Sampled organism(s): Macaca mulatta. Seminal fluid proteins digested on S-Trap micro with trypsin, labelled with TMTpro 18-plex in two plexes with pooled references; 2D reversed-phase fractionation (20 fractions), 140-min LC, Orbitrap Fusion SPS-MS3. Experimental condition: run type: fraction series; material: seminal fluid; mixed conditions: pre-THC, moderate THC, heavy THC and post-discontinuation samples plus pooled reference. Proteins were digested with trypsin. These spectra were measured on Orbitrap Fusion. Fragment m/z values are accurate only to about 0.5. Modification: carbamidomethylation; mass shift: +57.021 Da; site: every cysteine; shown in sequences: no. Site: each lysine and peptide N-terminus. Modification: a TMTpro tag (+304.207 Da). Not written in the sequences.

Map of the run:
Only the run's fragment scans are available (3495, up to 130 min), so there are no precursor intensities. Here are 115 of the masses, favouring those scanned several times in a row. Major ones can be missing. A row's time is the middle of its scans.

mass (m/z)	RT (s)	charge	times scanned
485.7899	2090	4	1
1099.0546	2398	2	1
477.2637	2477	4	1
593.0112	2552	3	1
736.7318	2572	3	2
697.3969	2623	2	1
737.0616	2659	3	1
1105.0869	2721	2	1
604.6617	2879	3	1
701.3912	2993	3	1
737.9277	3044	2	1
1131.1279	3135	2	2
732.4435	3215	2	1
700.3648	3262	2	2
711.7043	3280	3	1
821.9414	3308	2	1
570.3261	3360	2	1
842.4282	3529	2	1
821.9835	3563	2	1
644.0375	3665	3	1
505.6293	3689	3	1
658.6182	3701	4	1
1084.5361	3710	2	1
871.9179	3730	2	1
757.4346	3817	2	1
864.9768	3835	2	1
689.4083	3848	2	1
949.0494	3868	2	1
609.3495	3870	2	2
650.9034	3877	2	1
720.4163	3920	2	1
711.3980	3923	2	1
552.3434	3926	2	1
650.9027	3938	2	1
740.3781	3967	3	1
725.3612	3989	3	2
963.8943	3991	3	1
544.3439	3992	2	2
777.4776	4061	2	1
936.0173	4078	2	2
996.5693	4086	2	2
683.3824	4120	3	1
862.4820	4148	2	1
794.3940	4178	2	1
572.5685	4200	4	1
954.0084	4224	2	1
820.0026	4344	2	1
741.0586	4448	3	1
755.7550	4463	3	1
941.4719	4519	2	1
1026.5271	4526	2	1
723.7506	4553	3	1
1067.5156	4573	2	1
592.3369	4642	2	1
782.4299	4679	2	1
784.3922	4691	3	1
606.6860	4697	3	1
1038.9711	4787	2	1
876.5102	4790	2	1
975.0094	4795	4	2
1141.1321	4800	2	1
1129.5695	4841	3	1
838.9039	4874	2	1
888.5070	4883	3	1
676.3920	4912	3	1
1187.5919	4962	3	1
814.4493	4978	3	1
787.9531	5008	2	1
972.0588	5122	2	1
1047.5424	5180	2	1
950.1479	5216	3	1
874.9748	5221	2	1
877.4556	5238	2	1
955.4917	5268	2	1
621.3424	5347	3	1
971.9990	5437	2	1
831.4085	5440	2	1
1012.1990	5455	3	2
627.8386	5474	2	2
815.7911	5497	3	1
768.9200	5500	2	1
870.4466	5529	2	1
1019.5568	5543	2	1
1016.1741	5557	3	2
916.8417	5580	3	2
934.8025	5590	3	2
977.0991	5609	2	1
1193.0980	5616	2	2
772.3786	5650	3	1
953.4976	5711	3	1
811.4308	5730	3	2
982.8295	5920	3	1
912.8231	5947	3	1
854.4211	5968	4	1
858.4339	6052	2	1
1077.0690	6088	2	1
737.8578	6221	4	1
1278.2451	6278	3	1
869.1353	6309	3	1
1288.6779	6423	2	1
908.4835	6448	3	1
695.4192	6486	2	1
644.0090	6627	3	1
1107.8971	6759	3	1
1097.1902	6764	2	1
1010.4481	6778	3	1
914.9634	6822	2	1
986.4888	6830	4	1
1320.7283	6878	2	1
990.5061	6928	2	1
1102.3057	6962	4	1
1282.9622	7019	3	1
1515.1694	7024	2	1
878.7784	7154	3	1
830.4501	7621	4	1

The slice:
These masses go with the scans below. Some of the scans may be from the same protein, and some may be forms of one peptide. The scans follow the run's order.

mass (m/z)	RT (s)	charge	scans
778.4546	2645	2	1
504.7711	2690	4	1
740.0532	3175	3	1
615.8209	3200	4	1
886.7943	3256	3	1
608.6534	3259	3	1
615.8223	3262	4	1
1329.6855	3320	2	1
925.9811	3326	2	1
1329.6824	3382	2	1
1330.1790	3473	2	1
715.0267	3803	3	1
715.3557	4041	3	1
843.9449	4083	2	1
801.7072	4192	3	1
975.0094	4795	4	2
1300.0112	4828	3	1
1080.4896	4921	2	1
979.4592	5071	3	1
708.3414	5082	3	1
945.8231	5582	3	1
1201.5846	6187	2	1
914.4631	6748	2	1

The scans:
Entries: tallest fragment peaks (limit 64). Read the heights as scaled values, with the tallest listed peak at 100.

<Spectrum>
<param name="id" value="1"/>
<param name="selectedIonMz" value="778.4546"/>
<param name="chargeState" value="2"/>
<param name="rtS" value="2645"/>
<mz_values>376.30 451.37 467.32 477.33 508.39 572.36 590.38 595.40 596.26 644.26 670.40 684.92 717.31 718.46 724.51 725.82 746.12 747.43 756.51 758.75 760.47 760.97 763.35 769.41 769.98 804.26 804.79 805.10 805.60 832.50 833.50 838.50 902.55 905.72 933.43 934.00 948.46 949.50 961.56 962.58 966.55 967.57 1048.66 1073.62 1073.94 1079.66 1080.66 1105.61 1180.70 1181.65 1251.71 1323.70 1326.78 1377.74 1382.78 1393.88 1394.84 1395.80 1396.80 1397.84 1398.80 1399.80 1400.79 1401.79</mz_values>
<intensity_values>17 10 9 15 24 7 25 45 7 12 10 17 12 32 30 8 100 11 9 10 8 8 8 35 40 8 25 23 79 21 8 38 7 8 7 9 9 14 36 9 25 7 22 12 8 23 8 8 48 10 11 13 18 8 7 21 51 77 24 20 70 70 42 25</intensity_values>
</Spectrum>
Best hit: ATLQNESGK - 99%
Annotated peaks:
b1+ 376.30
y1+ 451.37
b2+ 477.33
y2+ 508.39
b3-H2O+ 572.36
b3+ 590.38
y3+ 595.40
y3+ isotope 596.26
b4+ 718.46
y4+ 724.51
p-H2O++ 769.41
b5+ 832.50
b5+ isotope 833.50
y5+ 838.50
y6-NH3+ 949.50
b6+ 961.56
b6+ isotope 962.58
y6+ 966.55
y6+ isotope 967.57
b7+ 1048.66
y7+ 1079.66
y7+ isotope 1080.66
b8+ 1105.61
y8+ 1180.70
y8+ isotope 1181.65

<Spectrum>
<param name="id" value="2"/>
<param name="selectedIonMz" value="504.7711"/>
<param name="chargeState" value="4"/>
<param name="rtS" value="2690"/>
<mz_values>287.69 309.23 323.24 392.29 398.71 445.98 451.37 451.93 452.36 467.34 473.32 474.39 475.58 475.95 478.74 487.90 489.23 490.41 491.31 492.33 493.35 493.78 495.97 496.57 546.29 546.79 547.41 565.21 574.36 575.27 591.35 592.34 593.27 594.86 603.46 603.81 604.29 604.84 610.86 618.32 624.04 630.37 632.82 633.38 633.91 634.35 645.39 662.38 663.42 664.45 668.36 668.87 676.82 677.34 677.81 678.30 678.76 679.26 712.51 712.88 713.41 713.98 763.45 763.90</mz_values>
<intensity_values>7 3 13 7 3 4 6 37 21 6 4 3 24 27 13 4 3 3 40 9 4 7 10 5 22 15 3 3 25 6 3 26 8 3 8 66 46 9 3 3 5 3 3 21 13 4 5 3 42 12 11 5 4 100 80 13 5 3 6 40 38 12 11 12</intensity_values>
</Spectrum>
Best hit: SVTAFDSAHDTEK - 99%
Annotated peaks:
b1+ 392.29
y1+ 451.37
y9+++ 451.93
b2-H2O+ 473.32
b2+ 491.31
b2+ isotope 492.33
y7++ 546.29
b3-H2O+ 574.36
b3-H2O+ isotope 575.27
b3+ 592.34
b3+ isotope 593.27
y8++ 603.81
b4-H2O+ 645.39
b4+ 663.42
b4+ isotope 664.45
b10++ or y9-H2O++ 668.36
y9++ 677.34
y10++ 712.88
y11++ 763.45

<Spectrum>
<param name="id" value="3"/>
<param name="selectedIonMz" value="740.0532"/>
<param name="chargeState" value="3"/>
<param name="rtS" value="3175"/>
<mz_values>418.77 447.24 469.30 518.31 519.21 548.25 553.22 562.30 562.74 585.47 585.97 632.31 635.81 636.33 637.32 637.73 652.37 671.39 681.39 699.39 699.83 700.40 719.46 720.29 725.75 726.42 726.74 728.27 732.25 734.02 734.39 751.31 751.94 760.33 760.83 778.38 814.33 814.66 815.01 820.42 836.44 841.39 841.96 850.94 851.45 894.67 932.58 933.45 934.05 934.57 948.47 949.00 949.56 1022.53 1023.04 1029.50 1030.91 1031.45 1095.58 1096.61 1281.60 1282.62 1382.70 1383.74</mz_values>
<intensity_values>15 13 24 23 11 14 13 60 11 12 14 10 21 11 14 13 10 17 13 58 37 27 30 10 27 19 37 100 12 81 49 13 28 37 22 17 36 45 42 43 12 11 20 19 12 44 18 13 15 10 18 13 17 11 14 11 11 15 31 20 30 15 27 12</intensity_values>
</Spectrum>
Best hit: AVSHHTGEFQTSNPVFR - 99%
Annotated peaks:
b5++ 418.77
a2+ 447.24
b6++ 469.30
y4+ 518.31
y4+ isotope 519.21
y9++ 548.25
y14+++ or b8-H2O++ 553.22
b8++ or b3+ 562.30
y5+ 632.31
b9++ 635.81
a4+ 671.39
b4-H2O+ 681.39
b4+ 699.39
b10++ 699.83
y6+ 719.46
y6+ isotope 720.29
p-H2O+++ 734.02
y13++ 760.33
y7+ 820.42
b5+ 836.44
b13-H2O++ 841.96
b13++ 850.94
y8+ 948.47
b15++ 949.00
b16++ 1022.53
y9+ 1095.58
y9+ isotope 1096.61
y11+ 1281.60
y11+ isotope 1282.62
y12+ 1382.70
y12+ isotope 1383.74

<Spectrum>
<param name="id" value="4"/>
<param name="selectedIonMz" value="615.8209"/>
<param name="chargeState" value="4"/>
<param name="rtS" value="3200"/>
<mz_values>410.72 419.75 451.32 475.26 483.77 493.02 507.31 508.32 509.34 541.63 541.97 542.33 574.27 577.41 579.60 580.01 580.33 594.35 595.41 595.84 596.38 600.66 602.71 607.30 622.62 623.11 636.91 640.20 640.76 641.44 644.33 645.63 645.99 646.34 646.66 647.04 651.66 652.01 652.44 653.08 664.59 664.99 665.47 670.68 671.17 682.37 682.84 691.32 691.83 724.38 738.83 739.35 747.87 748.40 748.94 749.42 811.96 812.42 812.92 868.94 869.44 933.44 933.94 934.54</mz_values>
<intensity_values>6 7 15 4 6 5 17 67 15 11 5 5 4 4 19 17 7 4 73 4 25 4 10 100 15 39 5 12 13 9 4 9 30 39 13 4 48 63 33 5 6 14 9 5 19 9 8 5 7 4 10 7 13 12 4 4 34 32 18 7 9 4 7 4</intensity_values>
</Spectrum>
Compared with scan 1, this peptide measures about 904.36 Da heavier. The peaks in common include scan 1's y1+, y2+, y3+ and y4+.
Best hit: SDHHNWQATLQNESGK - 99%
Annotated peaks:
y1+ 451.32
b2+ 507.31
y2+ 508.32
y2+ isotope 509.34
b6++ or b11+++ 541.63
y3-H2O+ 577.41
y3+ 595.41
b8++ 640.76
b3+ 644.33
b14+++ or y14+++ 652.01
b9++ 691.32
y4+ 724.38
b10++ 747.87
b11++ 811.96
b12++ 868.94
b13++ 933.44

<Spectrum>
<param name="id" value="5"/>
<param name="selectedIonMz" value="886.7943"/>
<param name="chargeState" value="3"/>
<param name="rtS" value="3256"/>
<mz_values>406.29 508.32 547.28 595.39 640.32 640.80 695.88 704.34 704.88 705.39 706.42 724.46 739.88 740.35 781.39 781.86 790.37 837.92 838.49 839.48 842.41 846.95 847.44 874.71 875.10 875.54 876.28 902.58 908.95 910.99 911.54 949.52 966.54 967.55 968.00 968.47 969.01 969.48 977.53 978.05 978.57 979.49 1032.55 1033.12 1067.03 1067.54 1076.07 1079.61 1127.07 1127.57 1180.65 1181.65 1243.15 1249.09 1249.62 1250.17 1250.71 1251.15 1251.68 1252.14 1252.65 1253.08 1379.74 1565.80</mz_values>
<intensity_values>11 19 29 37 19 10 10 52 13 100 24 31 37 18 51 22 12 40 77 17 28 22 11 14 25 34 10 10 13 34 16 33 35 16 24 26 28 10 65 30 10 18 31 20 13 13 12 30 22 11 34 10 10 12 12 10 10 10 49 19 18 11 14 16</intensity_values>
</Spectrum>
Against scan 4, the neutral mass is about 198.11 Da heavier. Recurring here: that scan's y2+, y3+ and y4+. Shifted by that mass, divided by the ion's charge: that scan's b2+ to 705.39 (b4+ here), b3+ to 842.41 (b5+ here), b8++ to 739.88 (b10++ here), b9++ to 790.37 (b11++ here), b10++ to 846.95 (b12++ here).
Best hit: TPSDHHNWQATLQNESGK - 99%
Annotated peaks:
b1+ 406.29
y2+ 508.32
b7++ 547.28
y3+ 595.39
b8++ 640.32
b9++ 704.34
b4+ 705.39
y4+ 724.46
b10++ 739.88
b11-H2O++ 781.39
b11++ 790.37
b12-H2O++ 837.92
y5+ 838.49
y5+ isotope 839.48
b5+ 842.41
b12++ 846.95
y13++ 908.95
b13++ 910.99
y6-NH3+ 949.52
y6+ 966.54
y6+ isotope 967.55
b14++ 968.00
y14++ 977.53
b6+ 979.49
b15++ 1032.55
b16-H2O++ 1067.03
b16++ 1076.07
y7+ 1079.61
y17++ 1127.07
y8+ 1180.65
y8+ isotope 1181.65
y9+ 1251.68
y10+ 1379.74
y11+ 1565.80

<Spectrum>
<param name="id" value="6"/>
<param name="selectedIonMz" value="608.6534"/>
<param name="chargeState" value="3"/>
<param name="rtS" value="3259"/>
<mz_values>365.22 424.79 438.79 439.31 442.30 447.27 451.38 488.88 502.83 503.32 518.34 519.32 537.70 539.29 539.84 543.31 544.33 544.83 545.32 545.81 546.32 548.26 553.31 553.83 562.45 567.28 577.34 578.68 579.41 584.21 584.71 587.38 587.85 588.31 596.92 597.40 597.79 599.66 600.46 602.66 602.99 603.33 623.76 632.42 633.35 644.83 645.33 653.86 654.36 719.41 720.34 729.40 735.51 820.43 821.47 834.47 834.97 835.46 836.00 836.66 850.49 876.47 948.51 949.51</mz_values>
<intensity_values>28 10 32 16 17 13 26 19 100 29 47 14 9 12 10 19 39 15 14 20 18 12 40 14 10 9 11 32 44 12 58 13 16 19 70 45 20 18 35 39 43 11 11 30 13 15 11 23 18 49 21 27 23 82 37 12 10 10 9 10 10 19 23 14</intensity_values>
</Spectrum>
Relative to scan 3, this peptide measures about 394.20 Da lighter. Shared peaks include scan 3's y4+, y5+, y6+, y7+, y8+ and y9++. Moved by the same mass, divided by the ion's charge: scan 3's b5+ to 442.30 (b1+ here), b9++ to 438.79 (b5++ here), b10++ to 502.83 (b6++ here), b13++ to 653.86 (b9++ here).
Best hit: HTGEFQTSNPVFR - 99%
Annotated peaks:
b4++ 365.22
b5++ 438.79
b1+ 442.30
b6++ 502.83
y4+ 518.34
y4+ isotope 519.32
b2+ 543.31
b7-H2O++ 544.33
y9++ 548.26
b7++ 553.31
b8++ 596.92
b3+ 600.46
p-H2O+++ 602.99
y5+ 632.42
y5+ isotope 633.35
b9++ 653.86
y6+ 719.41
y6+ isotope 720.34
b4+ 729.40
y7+ 820.43
y7+ isotope 821.47
b5+ 876.47
y8+ 948.51
y8+ isotope 949.51

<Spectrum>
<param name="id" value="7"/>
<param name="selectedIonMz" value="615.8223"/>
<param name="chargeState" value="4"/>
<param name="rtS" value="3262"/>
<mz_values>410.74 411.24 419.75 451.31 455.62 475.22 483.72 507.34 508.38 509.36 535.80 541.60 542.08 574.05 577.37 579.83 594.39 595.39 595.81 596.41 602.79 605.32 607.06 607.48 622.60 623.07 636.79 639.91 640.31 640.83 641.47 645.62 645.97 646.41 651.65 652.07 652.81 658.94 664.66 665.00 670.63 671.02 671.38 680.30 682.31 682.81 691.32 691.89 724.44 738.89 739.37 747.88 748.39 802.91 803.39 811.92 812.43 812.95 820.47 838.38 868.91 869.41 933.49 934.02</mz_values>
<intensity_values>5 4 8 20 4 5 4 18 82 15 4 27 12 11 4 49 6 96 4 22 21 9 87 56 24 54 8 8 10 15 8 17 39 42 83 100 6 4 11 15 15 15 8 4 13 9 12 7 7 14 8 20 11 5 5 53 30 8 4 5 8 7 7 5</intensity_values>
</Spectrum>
The same precursor as scan 4. Shared peaks include scan 4's b10++, b11++, b12++, b13++, y1+, y2+, y3+ and y4+.
Best hit: SDHHNWQATLQNESGK - 99%
Annotated peaks:
y1+ 451.31
b2+ 507.34
y2+ 508.38
y2+ isotope 509.36
b6++ or b11+++ 541.60
y3-H2O+ 577.37
b12+++ 579.83
y3+ 595.39
b7++ 605.32
b13+++ 623.07
b8++ 640.83
y14+++ or b14+++ 652.07
b9++ 691.32
y4+ 724.44
b10-H2O++ 738.89
b10++ 747.88
b11++ 811.92
y5-H2O+ 820.47
y5+ 838.38
b12++ 868.91
b13++ 933.49

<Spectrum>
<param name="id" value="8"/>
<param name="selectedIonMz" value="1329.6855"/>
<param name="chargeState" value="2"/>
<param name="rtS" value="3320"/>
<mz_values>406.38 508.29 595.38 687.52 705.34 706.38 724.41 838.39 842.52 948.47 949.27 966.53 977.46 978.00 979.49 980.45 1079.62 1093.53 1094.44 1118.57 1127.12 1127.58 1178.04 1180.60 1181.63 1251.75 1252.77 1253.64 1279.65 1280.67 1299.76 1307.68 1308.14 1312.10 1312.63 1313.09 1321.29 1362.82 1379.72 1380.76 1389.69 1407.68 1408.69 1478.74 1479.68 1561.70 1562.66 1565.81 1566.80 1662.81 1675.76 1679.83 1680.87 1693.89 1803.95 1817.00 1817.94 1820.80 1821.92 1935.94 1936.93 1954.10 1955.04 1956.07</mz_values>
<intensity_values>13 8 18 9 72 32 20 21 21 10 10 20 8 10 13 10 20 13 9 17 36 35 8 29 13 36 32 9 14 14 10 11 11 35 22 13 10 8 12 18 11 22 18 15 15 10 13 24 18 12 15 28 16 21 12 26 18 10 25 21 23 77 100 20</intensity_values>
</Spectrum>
The same neutral mass as scan 5, at another charge. Recurring here: scan 5's y6+, y7+, y8+, y9+, y10+, y11+, y14++ and y17++.
Best hit: TPSDHHNWQATLQNESGK - 99%
Annotated peaks:
b1+ 406.38
y2+ 508.29
y3+ 595.38
b4-H2O+ 687.52
b4+ 705.34
b4+ isotope 706.38
y4+ 724.41
y5+ 838.39
b5+ 842.52
y6-H2O+ 948.47
y6+ 966.53
y14++ 977.46
b6+ 979.49
b6+ isotope 980.45
y7+ 1079.62
b7+ 1093.53
b7+ isotope 1094.44
y17++ 1127.12
y8+ 1180.60
y8+ isotope 1181.63
y9+ 1251.75
y9+ isotope 1252.77
b8+ 1279.65
y10-NH3+ 1362.82
y10+ 1379.72
b9-H2O+ 1389.69
b9+ 1407.68
b9+ isotope 1408.69
b10+ 1478.74
b10+ isotope 1479.68
b11-H2O+ 1561.70
b11-NH3+ 1562.66
y11+ 1565.81
y11+ isotope 1566.80
y12-NH3+ 1662.81
b12-NH3+ 1675.76
y12+ 1679.83
y12+ isotope 1680.87
b13-NH3+ 1803.95
y13+ 1817.00
y13+ isotope 1817.94
b13+ 1820.80
y14-H2O+ 1935.94
y14+ 1954.10
y14+ isotope 1955.04

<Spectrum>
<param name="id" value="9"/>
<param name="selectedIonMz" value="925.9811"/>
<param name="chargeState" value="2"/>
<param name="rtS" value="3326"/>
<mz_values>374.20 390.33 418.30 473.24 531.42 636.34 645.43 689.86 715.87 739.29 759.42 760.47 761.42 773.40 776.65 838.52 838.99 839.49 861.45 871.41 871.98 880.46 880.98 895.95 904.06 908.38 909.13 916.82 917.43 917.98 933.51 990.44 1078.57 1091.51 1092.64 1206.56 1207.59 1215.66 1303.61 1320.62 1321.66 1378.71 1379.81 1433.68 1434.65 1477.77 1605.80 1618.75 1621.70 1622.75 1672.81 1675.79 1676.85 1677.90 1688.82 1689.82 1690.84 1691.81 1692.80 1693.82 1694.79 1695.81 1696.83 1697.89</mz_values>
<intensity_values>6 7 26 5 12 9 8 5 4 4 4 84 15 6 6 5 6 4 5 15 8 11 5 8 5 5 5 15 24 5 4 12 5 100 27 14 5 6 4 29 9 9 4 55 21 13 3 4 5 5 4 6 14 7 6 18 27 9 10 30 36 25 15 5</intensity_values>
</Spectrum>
Best hit: ILNDTGCHYVGAAR - 99%
Annotated peaks:
y4+ 374.20
a1+ 390.33
b1+ 418.30
y5+ 473.24
b2+ 531.42
y6+ 636.34
b3+ 645.43
b9++ 689.86
b4+ 760.47
b4+ isotope 761.42
y7+ 773.40
b13++ 838.99
b5+ 861.45
p-H2O++ 916.82
y8+ 933.51
y9+ 990.44
b7+ 1078.57
y10+ 1091.51
y10+ isotope 1092.64
y11+ 1206.56
y11+ isotope 1207.59
b8+ 1215.66
y12-NH3+ 1303.61
y12+ 1320.62
y12+ isotope 1321.66
b9+ 1378.71
b9+ isotope 1379.81
y13+ 1433.68
y13+ isotope 1434.65
b10+ 1477.77
b12+ 1605.80
b13+ 1676.85
b13+ isotope 1677.90

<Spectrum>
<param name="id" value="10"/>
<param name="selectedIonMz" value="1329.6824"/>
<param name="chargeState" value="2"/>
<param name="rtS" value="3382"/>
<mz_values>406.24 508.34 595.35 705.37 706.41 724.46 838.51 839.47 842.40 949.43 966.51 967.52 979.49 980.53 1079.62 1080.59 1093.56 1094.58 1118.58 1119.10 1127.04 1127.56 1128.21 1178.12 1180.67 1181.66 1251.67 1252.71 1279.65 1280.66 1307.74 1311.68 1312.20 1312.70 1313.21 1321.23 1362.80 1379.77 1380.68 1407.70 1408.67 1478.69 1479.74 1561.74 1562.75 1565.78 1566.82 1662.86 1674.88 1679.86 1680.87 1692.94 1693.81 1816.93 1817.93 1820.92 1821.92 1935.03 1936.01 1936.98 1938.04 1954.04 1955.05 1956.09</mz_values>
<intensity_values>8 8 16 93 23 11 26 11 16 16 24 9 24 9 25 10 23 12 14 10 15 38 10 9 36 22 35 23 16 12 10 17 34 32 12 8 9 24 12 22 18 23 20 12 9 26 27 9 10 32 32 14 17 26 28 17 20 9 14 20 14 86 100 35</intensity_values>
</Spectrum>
The same precursor as scan 8. Shared peaks include scan 8's y8+, y9+, y10+, y11+, y12+, y13+, y14+ and y17++.
Best hit: TPSDHHNWQATLQNESGK - 99%
Annotated peaks:
b1+ 406.24
y2+ 508.34
y3+ 595.35
b4+ 705.37
y4+ 724.46
y5+ 838.51
y5+ isotope 839.47
b5+ 842.40
y6-NH3+ 949.43
y6+ 966.51
y6+ isotope 967.52
b6+ 979.49
b6+ isotope 980.53
y7+ 1079.62
y7+ isotope 1080.59
b7+ 1093.56
b7+ isotope 1094.58
y17++ 1127.04
y8+ 1180.67
y8+ isotope 1181.66
y9+ 1251.67
y9+ isotope 1252.71
b8+ 1279.65
b8+ isotope 1280.66
y10-NH3+ 1362.80
y10+ 1379.77
y10+ isotope 1380.68
b9+ 1407.70
b9+ isotope 1408.67
b10+ 1478.69
b10+ isotope 1479.74
b11-H2O+ 1561.74
y11+ 1565.78
y11+ isotope 1566.82
y12-NH3+ 1662.86
b12-H2O+ 1674.88
y12+ 1679.86
y12+ isotope 1680.87
b12+ 1692.94
b12+ isotope 1693.81
y13+ 1816.93
y13+ isotope 1817.93
b13+ 1820.92
b13+ isotope 1821.92
b14+ 1935.03
y14-H2O+ 1936.01
y14-NH3+ 1936.98
y14-NH3+ isotope 1938.04
y14+ 1954.04
y14+ isotope 1955.05

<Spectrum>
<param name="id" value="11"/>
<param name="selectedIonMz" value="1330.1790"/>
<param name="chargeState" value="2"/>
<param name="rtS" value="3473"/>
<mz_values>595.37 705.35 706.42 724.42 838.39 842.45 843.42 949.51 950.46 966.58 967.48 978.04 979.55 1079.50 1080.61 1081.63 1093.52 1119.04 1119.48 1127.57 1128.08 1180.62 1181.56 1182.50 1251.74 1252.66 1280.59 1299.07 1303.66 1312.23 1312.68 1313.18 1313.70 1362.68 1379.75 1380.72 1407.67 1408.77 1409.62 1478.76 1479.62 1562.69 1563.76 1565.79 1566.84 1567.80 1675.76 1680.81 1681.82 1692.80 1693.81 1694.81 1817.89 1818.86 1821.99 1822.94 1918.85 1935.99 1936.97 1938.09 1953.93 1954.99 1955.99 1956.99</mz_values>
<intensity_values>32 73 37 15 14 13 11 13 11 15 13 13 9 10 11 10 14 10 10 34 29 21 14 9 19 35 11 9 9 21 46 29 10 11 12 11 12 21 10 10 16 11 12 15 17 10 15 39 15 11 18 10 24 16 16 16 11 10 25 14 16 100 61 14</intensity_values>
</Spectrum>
Against scan 5, this peptide measures about 0.98 Da heavier. Shared peaks include that scan's b4+, b5+, b6+, y3+, y4+ and y5+.
Best hit: TPSDHHNWQATLQ(deam)NESGK - 55% / TPSDHHNWQATLQN(deam)ESGK - 25% / TPSDHHNWQ(deam)ATLQNESGK - 10% / TPSDHHN(deam)WQATLQNESGK - 5%
Annotated peaks for the first candidate:
y3+ 595.37
b4+ 705.35
b4+ isotope 706.42
y4+ 724.42
y5+ 838.39
b5+ 842.45
y6-H2O+ 949.51
y6+ 967.48
y14++ 978.04
b6+ 979.55
y7+ 1080.61
b7+ 1093.52
y17++ 1127.57
y9+ 1252.66
y10-H2O+ 1362.68
y10+ 1380.72
b9+ 1407.67
b10+ 1478.76
b11-NH3+ 1562.69
b11-NH3+ isotope 1563.76
y11+ 1566.84
y11+ isotope 1567.80
b12-NH3+ 1675.76
y12+ 1680.81
y12+ isotope 1681.82
b12+ 1692.80
y13+ 1817.89
y13+ isotope 1818.86
b13+ 1821.99
b13+ isotope 1822.94
b14-NH3+ 1918.85
b14+ 1935.99
y14-H2O+ 1936.97
y14-H2O+ isotope 1938.09
y14+ 1954.99
y14+ isotope 1955.99

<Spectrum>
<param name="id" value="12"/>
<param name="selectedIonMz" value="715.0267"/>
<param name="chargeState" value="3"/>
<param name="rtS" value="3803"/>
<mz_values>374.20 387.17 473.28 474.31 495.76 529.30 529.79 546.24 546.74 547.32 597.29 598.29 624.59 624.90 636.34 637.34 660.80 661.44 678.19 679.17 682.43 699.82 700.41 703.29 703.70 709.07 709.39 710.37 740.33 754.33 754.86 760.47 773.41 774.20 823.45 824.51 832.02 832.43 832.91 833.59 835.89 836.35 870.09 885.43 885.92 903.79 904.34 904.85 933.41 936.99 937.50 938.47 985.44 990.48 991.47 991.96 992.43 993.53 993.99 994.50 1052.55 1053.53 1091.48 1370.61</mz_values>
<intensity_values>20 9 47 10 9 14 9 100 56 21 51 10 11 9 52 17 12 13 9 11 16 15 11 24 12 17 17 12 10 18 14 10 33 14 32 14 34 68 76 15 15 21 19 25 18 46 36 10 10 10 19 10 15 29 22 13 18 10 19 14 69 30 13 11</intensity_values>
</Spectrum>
Against scan 9, the neutral mass is about 292.11 Da heavier. Recurring here: scan 9's y4+, y5+, y6+, y7+, y8+, y9+ and y10+. Moved by the same mass, divided by the ion's charge: that scan's b2+ to 823.45 (b4+ here), b3+ to 937.50 (b5+ here), b4+ to 1052.55 (b6+ here), b7+ to 1370.61 (b9+ here), b9++ to 836.35 (b11++ here).
Best hit: EYILNDTGCHYVGAAR - 99%
Annotated peaks:
y4+ 374.20
y7++ 387.17
y5+ 473.28
y5+ isotope 474.31
y9++ 495.76
y10++ 546.24
b2+ 597.29
b2+ isotope 598.29
y6+ 636.34
y6+ isotope 637.34
y12++ 660.80
a3+ 682.43
b10++ 754.33
y7+ 773.41
b4+ 823.45
b4+ isotope 824.51
b11++ 836.35
b12++ 885.43
y8+ 933.41
b5+ 937.50
b5+ isotope 938.47
b15++ 985.44
y9+ 990.48
y9+ isotope 991.47
b6+ 1052.55
b6+ isotope 1053.53
y10+ 1091.48
b9+ 1370.61

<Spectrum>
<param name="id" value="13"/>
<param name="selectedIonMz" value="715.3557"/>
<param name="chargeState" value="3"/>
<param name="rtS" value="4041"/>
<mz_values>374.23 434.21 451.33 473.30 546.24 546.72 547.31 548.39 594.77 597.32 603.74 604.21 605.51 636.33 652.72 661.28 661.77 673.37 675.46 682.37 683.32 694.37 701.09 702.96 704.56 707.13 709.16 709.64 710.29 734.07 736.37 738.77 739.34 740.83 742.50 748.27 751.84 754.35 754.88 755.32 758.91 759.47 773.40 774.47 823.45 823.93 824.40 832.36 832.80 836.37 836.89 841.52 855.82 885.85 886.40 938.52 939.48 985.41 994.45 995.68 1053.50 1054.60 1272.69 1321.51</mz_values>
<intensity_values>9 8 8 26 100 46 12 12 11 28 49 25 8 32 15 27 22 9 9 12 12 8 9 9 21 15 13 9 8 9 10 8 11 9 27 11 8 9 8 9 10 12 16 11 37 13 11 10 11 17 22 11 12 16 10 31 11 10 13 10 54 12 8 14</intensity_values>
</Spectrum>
Relative to scan 12, this peptide measures about 0.99 Da heavier. The peaks in common include that scan's b12++, b15++, y4+, y5+, y6+, y7+, y10++ and y12++.
Best hit: EYILN(deam)DTGCHYVGAAR - 99%
Annotated peaks:
y4+ 374.23
b1+ 434.21
y5+ 473.30
y10++ 546.24
b2+ 597.32
y11++ 603.74
y6+ 636.33
y12++ 661.28
a3+ 682.37
b10++ 754.88
y7+ 773.40
b4+ 823.45
b11++ 836.37
y15++ 855.82
b12++ 885.85
b5+ 938.52
b5+ isotope 939.48
b15++ 985.41
b6+ 1053.50
b6+ isotope 1054.60
y12+ 1321.51

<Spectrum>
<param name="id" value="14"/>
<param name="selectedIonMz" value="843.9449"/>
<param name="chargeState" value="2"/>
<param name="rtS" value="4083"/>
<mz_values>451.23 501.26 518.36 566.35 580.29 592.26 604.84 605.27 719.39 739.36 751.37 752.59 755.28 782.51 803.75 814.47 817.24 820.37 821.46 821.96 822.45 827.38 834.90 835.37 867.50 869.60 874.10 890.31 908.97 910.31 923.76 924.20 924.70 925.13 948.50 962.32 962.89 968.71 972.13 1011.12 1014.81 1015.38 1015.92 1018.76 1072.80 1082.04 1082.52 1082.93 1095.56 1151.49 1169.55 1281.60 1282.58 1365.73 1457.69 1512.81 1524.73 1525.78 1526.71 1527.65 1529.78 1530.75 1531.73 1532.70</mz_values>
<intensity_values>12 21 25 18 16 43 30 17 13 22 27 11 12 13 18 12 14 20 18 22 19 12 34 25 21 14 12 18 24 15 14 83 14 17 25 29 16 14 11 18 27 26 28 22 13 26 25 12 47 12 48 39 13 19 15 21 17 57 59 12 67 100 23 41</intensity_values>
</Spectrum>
Compared with scan 6, the neutral mass is about 137.06 Da lighter. Shared peaks include that scan's y4+, y6+, y7+ and y8+. Shifted by that mass: scan 6's b4+ to 592.26 (b3+ here), b5+ to 739.36 (b4+ here).
Best hit: TGEFQTSNPVFR - 98%
Annotated peaks:
y4-NH3+ 501.26
y4+ 518.36
b3+ 592.26
y6+ 719.39
b4+ 739.36
y7+ 820.37
p-H2O++ 834.90
b5+ 867.50
y8+ 948.50
y9+ 1095.56
b8-H2O+ 1151.49
b8+ 1169.55
y11+ 1281.60
y11+ isotope 1282.58
b10+ 1365.73
b11+ 1512.81

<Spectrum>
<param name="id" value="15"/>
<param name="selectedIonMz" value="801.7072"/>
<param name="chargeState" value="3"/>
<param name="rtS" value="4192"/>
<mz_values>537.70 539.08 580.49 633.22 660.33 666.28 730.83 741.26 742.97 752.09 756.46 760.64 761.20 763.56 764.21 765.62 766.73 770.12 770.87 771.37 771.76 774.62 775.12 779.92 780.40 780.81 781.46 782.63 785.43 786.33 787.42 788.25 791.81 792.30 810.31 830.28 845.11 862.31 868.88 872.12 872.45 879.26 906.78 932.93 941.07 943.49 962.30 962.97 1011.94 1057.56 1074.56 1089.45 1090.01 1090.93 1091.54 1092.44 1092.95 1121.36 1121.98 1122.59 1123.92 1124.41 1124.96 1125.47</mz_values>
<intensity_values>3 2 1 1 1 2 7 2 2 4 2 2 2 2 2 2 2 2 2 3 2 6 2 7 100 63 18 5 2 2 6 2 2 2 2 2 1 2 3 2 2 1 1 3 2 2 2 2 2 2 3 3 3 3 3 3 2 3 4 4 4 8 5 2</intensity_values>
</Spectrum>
Best hit: SREPWNPCELYQGM(ox)CR - 90%
Annotated peaks:
y4+ 539.08
b8++ 666.28
b9++ 730.83
b4+ 774.62
b10++ 787.42
b11++ 868.88
b12++ 932.93
b6+ 1074.56

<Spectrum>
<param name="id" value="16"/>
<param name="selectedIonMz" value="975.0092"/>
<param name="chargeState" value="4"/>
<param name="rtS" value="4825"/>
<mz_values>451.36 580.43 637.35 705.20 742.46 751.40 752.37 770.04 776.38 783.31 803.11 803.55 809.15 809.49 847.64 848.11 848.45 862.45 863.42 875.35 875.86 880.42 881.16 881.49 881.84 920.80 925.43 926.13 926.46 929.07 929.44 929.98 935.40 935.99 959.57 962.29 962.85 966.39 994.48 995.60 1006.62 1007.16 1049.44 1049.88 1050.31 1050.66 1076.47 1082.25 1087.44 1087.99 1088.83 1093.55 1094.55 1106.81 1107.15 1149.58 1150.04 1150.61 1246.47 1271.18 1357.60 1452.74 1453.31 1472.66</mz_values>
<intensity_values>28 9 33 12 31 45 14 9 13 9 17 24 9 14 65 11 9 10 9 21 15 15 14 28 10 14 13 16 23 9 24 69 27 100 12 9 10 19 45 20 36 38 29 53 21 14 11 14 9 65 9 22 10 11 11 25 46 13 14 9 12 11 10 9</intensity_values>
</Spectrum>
Best hit: SVTAFDSAHDTEKNLTVDTYVNENGEK - 99%
Annotated peaks:
y1+ 451.36
y2+ 580.43
y3+ 637.35
b15+++ 742.46
y4+ 751.40
y4+ isotope 752.37
b16+++ 776.38
b12++ 783.31
b18+++ 847.64
y5-H2O+ 862.45
y5+ 880.42
b6+ 925.43
y6+ 994.48
y6+ isotope 995.60
b22+++ 1006.62
b23+++ 1049.88
y7+ 1093.55
y7+ isotope 1094.55
y9+ 1357.60
b21++ 1452.74
y10+ 1472.66

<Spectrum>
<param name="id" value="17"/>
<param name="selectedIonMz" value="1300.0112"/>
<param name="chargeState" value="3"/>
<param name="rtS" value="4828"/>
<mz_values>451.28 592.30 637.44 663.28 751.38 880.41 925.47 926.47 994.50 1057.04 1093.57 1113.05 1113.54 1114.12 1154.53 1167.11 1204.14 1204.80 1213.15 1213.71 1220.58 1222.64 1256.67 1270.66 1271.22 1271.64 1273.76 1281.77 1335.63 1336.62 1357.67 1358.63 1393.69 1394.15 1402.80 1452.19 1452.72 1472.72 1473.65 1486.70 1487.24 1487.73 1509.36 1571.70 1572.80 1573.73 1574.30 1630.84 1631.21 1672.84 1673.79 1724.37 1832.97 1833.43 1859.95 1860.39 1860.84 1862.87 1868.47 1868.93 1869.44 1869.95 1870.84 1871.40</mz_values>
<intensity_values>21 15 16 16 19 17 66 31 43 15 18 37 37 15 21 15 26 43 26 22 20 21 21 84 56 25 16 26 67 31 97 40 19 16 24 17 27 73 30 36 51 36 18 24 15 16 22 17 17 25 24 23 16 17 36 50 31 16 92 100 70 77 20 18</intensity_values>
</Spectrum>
Best hit: SVTAFDSAHDTEKNLTVDTYVNENGEK picked at isotope +1 - 95%
Annotated peaks:
y1+ 451.28
b3+ 592.30
y3+ 637.44
b4+ 663.28
y4+ 751.38
y5+ 880.41
b6+ 925.47
b6+ isotope 926.47
y6+ 994.50
b14++ 1057.04
y7+ 1093.57
b15++ 1113.05
b16-H2O++ 1154.53
y15++ 1167.11
b17-H2O++ 1204.14
b17++ 1213.15
b9+ 1220.58
y16-NH3++ or y16-H2O++ 1222.64
y8+ 1256.67
b18++ 1270.66
y17++ 1281.77
b10+ 1335.63
b10+ isotope 1336.62
y9+ 1357.67
y9+ isotope 1358.63
b20-H2O++ 1393.69
b20++ 1402.80
b21++ 1452.72
y10+ 1472.72
y10+ isotope 1473.65
y21++ 1487.24
b22++ 1509.36
y11+ 1571.70
y11+ isotope 1572.80
b23++ 1573.73
b24++ 1631.21
y12+ 1672.84
y12+ isotope 1673.79

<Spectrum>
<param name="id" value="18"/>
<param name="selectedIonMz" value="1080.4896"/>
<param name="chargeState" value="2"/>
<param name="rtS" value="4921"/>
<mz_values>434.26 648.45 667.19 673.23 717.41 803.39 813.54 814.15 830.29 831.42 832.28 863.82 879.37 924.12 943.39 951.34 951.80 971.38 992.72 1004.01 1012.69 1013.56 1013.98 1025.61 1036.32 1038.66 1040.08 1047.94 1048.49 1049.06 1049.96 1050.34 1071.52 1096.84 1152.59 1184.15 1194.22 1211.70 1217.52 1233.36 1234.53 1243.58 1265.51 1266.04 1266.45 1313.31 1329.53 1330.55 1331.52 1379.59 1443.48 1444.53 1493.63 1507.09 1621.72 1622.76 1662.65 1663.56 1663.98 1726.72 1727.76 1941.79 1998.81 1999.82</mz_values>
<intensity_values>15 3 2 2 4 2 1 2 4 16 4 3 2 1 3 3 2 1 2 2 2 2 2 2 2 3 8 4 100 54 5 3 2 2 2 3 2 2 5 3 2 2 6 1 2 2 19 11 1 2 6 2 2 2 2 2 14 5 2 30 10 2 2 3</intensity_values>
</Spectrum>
Best hit: EPWNPCELYQGM(ox)CR - 99%
Annotated peaks:
b1+ 434.26
y5+ 667.19
b3+ 717.41
y6+ 830.29
b4+ 831.42
b4+ isotope 832.28
y13++ 863.82
y7+ 943.39
b6-NH3+ 1071.52
b7+ 1217.52
y10+ 1329.53
y11+ 1443.48
y11+ isotope 1444.53
b9+ 1493.63
b10+ 1621.72
b10+ isotope 1622.76
y13+ 1726.72
y13+ isotope 1727.76

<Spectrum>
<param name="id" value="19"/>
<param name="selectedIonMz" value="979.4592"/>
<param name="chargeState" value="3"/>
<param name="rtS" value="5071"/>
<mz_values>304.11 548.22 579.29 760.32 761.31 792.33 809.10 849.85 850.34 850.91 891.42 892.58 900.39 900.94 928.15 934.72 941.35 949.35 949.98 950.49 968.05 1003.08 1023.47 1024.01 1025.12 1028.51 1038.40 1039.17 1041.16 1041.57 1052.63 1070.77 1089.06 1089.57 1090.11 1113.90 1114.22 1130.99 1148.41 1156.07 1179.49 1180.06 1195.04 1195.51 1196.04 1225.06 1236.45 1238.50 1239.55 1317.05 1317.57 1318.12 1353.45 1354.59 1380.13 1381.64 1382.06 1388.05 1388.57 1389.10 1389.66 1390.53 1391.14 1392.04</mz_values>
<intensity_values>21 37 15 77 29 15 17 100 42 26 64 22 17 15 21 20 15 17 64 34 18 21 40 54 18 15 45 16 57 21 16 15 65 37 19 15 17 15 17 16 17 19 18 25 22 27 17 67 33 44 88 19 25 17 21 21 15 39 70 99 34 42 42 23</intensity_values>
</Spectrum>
Best hit: CNPWCKEDTVFMPDEDER - 99%
Annotated peaks:
y2+ 304.11
y4+ 548.22
b2+ 579.29
y6+ 760.32
y6+ isotope 761.31
b7++ 792.33
b8++ 849.85
y7+ 891.42
y7+ isotope 892.58
b9++ 900.39
b10++ 949.98
b11++ 1023.47
y8+ 1038.40
b12++ 1089.06
y15++ 1130.99
y16++ 1179.49
b14++ 1195.51
y17++ 1236.45
y10+ 1238.50
y10+ isotope 1239.55
b16++ 1317.57
y11+ 1353.45
y11+ isotope 1354.59
b17++ 1381.64

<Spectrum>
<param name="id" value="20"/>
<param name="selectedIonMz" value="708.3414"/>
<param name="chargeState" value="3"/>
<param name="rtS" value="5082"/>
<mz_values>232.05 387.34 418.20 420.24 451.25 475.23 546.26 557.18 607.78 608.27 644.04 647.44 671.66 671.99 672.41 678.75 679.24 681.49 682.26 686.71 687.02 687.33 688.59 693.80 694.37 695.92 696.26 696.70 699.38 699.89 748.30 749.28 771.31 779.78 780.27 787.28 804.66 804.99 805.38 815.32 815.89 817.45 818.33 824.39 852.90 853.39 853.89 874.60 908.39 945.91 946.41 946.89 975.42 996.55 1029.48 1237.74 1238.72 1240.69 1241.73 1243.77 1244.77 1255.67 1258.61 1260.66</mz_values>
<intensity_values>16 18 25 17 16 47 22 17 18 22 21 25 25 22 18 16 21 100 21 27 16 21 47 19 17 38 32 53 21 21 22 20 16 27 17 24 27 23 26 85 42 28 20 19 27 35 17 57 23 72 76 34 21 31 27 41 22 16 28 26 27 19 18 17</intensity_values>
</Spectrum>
Best hit: EQFEAGFTCTTAGWGR picked at isotope +1 - 90%
Annotated peaks:
y2+ 232.05
y3+ 418.20
y4+ 475.23
y5+ 546.26
b8++ 608.27
y6+ 647.44
a3+ 681.49
y7+ 748.30
b12-H2O++ 815.32
b12++ 824.39
b13++ 853.39
y8+ 908.39
b14++ 946.41

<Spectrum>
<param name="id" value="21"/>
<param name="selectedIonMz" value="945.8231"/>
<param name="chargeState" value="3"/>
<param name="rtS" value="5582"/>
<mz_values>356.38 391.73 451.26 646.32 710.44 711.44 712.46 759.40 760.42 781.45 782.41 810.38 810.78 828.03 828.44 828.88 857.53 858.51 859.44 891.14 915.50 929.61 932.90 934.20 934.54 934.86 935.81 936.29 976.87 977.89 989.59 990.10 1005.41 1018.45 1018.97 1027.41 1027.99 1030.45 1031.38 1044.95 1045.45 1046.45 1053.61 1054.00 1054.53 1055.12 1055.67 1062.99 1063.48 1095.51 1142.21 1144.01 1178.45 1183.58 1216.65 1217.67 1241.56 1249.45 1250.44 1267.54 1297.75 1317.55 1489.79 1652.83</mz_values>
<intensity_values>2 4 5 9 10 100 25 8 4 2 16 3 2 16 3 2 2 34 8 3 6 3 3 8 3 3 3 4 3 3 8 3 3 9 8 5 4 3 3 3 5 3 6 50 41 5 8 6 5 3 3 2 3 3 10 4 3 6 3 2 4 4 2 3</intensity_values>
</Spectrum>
Best hit: GQGVLVGN(deam)WTGDYQDGTAPYK - 98%
Annotated peaks:
y4++ 391.73
y1+ 451.26
b4+ 646.32
y3+ 711.44
y3+ isotope 712.46
b5+ 759.40
b5+ isotope 760.42
y4+ 782.41
y12++ 810.38
b6+ 858.51
b6+ isotope 859.44
b7+ 915.50
b16++ 976.87
y15++ 989.59
b17-H2O++ 1018.45
b17++ 1027.41
b18-H2O++ 1054.00
b18++ 1062.99
y17++ 1095.51
y8+ 1183.58
b9+ 1216.65
b9+ isotope 1217.67
b10+ 1317.55
b12+ 1489.79
b13+ 1652.83

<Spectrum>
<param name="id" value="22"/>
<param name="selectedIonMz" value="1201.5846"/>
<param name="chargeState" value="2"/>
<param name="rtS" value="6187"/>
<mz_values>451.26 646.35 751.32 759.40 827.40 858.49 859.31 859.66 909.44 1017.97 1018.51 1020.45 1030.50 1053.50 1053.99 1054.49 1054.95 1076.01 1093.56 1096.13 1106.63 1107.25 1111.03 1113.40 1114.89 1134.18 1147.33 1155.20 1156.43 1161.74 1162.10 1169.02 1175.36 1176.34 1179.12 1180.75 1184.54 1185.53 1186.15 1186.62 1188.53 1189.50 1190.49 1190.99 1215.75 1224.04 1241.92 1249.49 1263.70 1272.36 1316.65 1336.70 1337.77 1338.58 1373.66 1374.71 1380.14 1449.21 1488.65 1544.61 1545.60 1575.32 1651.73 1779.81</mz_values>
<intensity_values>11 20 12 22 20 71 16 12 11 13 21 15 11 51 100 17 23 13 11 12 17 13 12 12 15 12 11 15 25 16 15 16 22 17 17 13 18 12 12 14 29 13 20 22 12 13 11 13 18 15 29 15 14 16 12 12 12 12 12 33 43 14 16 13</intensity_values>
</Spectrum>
Compared with scan 21, this peptide measures about 433.29 Da lighter. Shared peaks include that scan's b4+, b5+ and b6+.
Best hit: GQGVLVGNWTGDYQDGTAPY - 99%
Annotated peaks:
y4+ 451.26
b4+ 646.35
y7+ 751.32
b5+ 759.40
b6+ 858.49
b6+ isotope 859.31
b9+ 1215.75
b10+ 1316.65
b11+ 1373.66
b11+ isotope 1374.71
b12+ 1488.65
y14+ 1544.61
b13+ 1651.73
b14+ 1779.81

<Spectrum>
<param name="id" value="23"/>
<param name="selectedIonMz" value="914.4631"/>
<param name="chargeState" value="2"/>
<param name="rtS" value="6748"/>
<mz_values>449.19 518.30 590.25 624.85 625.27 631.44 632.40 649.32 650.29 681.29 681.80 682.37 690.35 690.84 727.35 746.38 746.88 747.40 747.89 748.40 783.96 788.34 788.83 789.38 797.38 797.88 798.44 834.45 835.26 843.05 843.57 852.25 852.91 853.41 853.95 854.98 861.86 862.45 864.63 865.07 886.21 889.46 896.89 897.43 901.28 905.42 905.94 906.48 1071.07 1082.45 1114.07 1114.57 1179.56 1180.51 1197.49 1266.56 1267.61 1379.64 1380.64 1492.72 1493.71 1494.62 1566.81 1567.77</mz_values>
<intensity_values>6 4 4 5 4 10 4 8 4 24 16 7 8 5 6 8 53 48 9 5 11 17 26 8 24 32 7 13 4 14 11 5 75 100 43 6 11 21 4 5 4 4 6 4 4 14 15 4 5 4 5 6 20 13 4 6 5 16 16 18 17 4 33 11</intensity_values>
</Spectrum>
Best hit: NVLDCCISLLTES - 90%
Annotated peaks:
y4+ 449.19
b2+ 518.30
b3+ 631.44
b3+ isotope 632.40
y6+ 649.32
y6+ isotope 650.29
b4+ 746.38
b5-NH3+ 889.46
p-H2O++ 905.42
y9+ 1082.45
b7+ 1179.56
b7+ isotope 1180.51
y10+ 1197.49
b8+ 1266.56
b8+ isotope 1267.61
b9+ 1379.64
b9+ isotope 1380.64
b10+ 1492.72
b10+ isotope 1493.71

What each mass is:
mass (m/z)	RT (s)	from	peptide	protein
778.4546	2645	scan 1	ATLQNESGK	TGM4
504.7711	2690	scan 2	SVTAFDSAHDTEK	TGM4
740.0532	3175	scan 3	AVSHHTGEFQTSNPVFR	TGM4
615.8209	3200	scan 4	SDHHNWQATLQNESGK	TGM4
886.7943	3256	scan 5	TPSDHHNWQATLQNESGK	TGM4
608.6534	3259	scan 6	HTGEFQTSNPVFR	TGM4
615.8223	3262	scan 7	SDHHNWQATLQNESGK	TGM4
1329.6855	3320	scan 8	TPSDHHNWQATLQNESGK	TGM4
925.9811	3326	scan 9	ILNDTGCHYVGAAR	TGM4
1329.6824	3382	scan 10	TPSDHHNWQATLQNESGK	TGM4
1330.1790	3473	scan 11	TPSDHHNWQATLQ(deam)NESGK (site uncertain)	TGM4
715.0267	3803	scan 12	EYILNDTGCHYVGAAR	TGM4
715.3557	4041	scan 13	EYILN(deam)DTGCHYVGAAR	TGM4
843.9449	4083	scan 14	TGEFQTSNPVFR	TGM4
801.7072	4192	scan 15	SREPWNPCELYQGM(ox)CR	DEFB116
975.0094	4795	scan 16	SVTAFDSAHDTEKNLTVDTYVNENGEK	TGM4
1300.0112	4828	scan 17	SVTAFDSAHDTEKNLTVDTYVNENGEK picked at isotope +1	TGM4
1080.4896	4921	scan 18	EPWNPCELYQGM(ox)CR	DEFB116
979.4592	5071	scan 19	CNPWCKEDTVFMPDEDER	TGM4
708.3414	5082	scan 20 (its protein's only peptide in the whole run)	EQFEAGFTCTTAGWGR picked at isotope +1	OVCH2 (rests on one peptide)
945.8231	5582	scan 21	GQGVLVGN(deam)WTGDYQDGTAPYK	TGM4
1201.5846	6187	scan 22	GQGVLVGNWTGDYQDGTAPY	TGM4
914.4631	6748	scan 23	NVLDCCISLLTES	TGM4

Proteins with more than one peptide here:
- Scans 1, 2, 3, 4, 5, 6, 7, 8, 9, 10, 11, 12, 13, 14, 16, 17, 19, 21, 22 and 23: 14 peptides of Protein-glutamine gamma-glutamyltransferase 4 (TGM4, A0A5F8AHV0). These scans cover residues 21-37, 82-99, 138-155, 157-172, 187-199, 225-245 and 288-314 of its 684 residues.
- Scans 15 and 18: 2 peptides of Beta-defensin (DEFB116, F7CK84). These scans cover residues 33-48 of its 102 residues.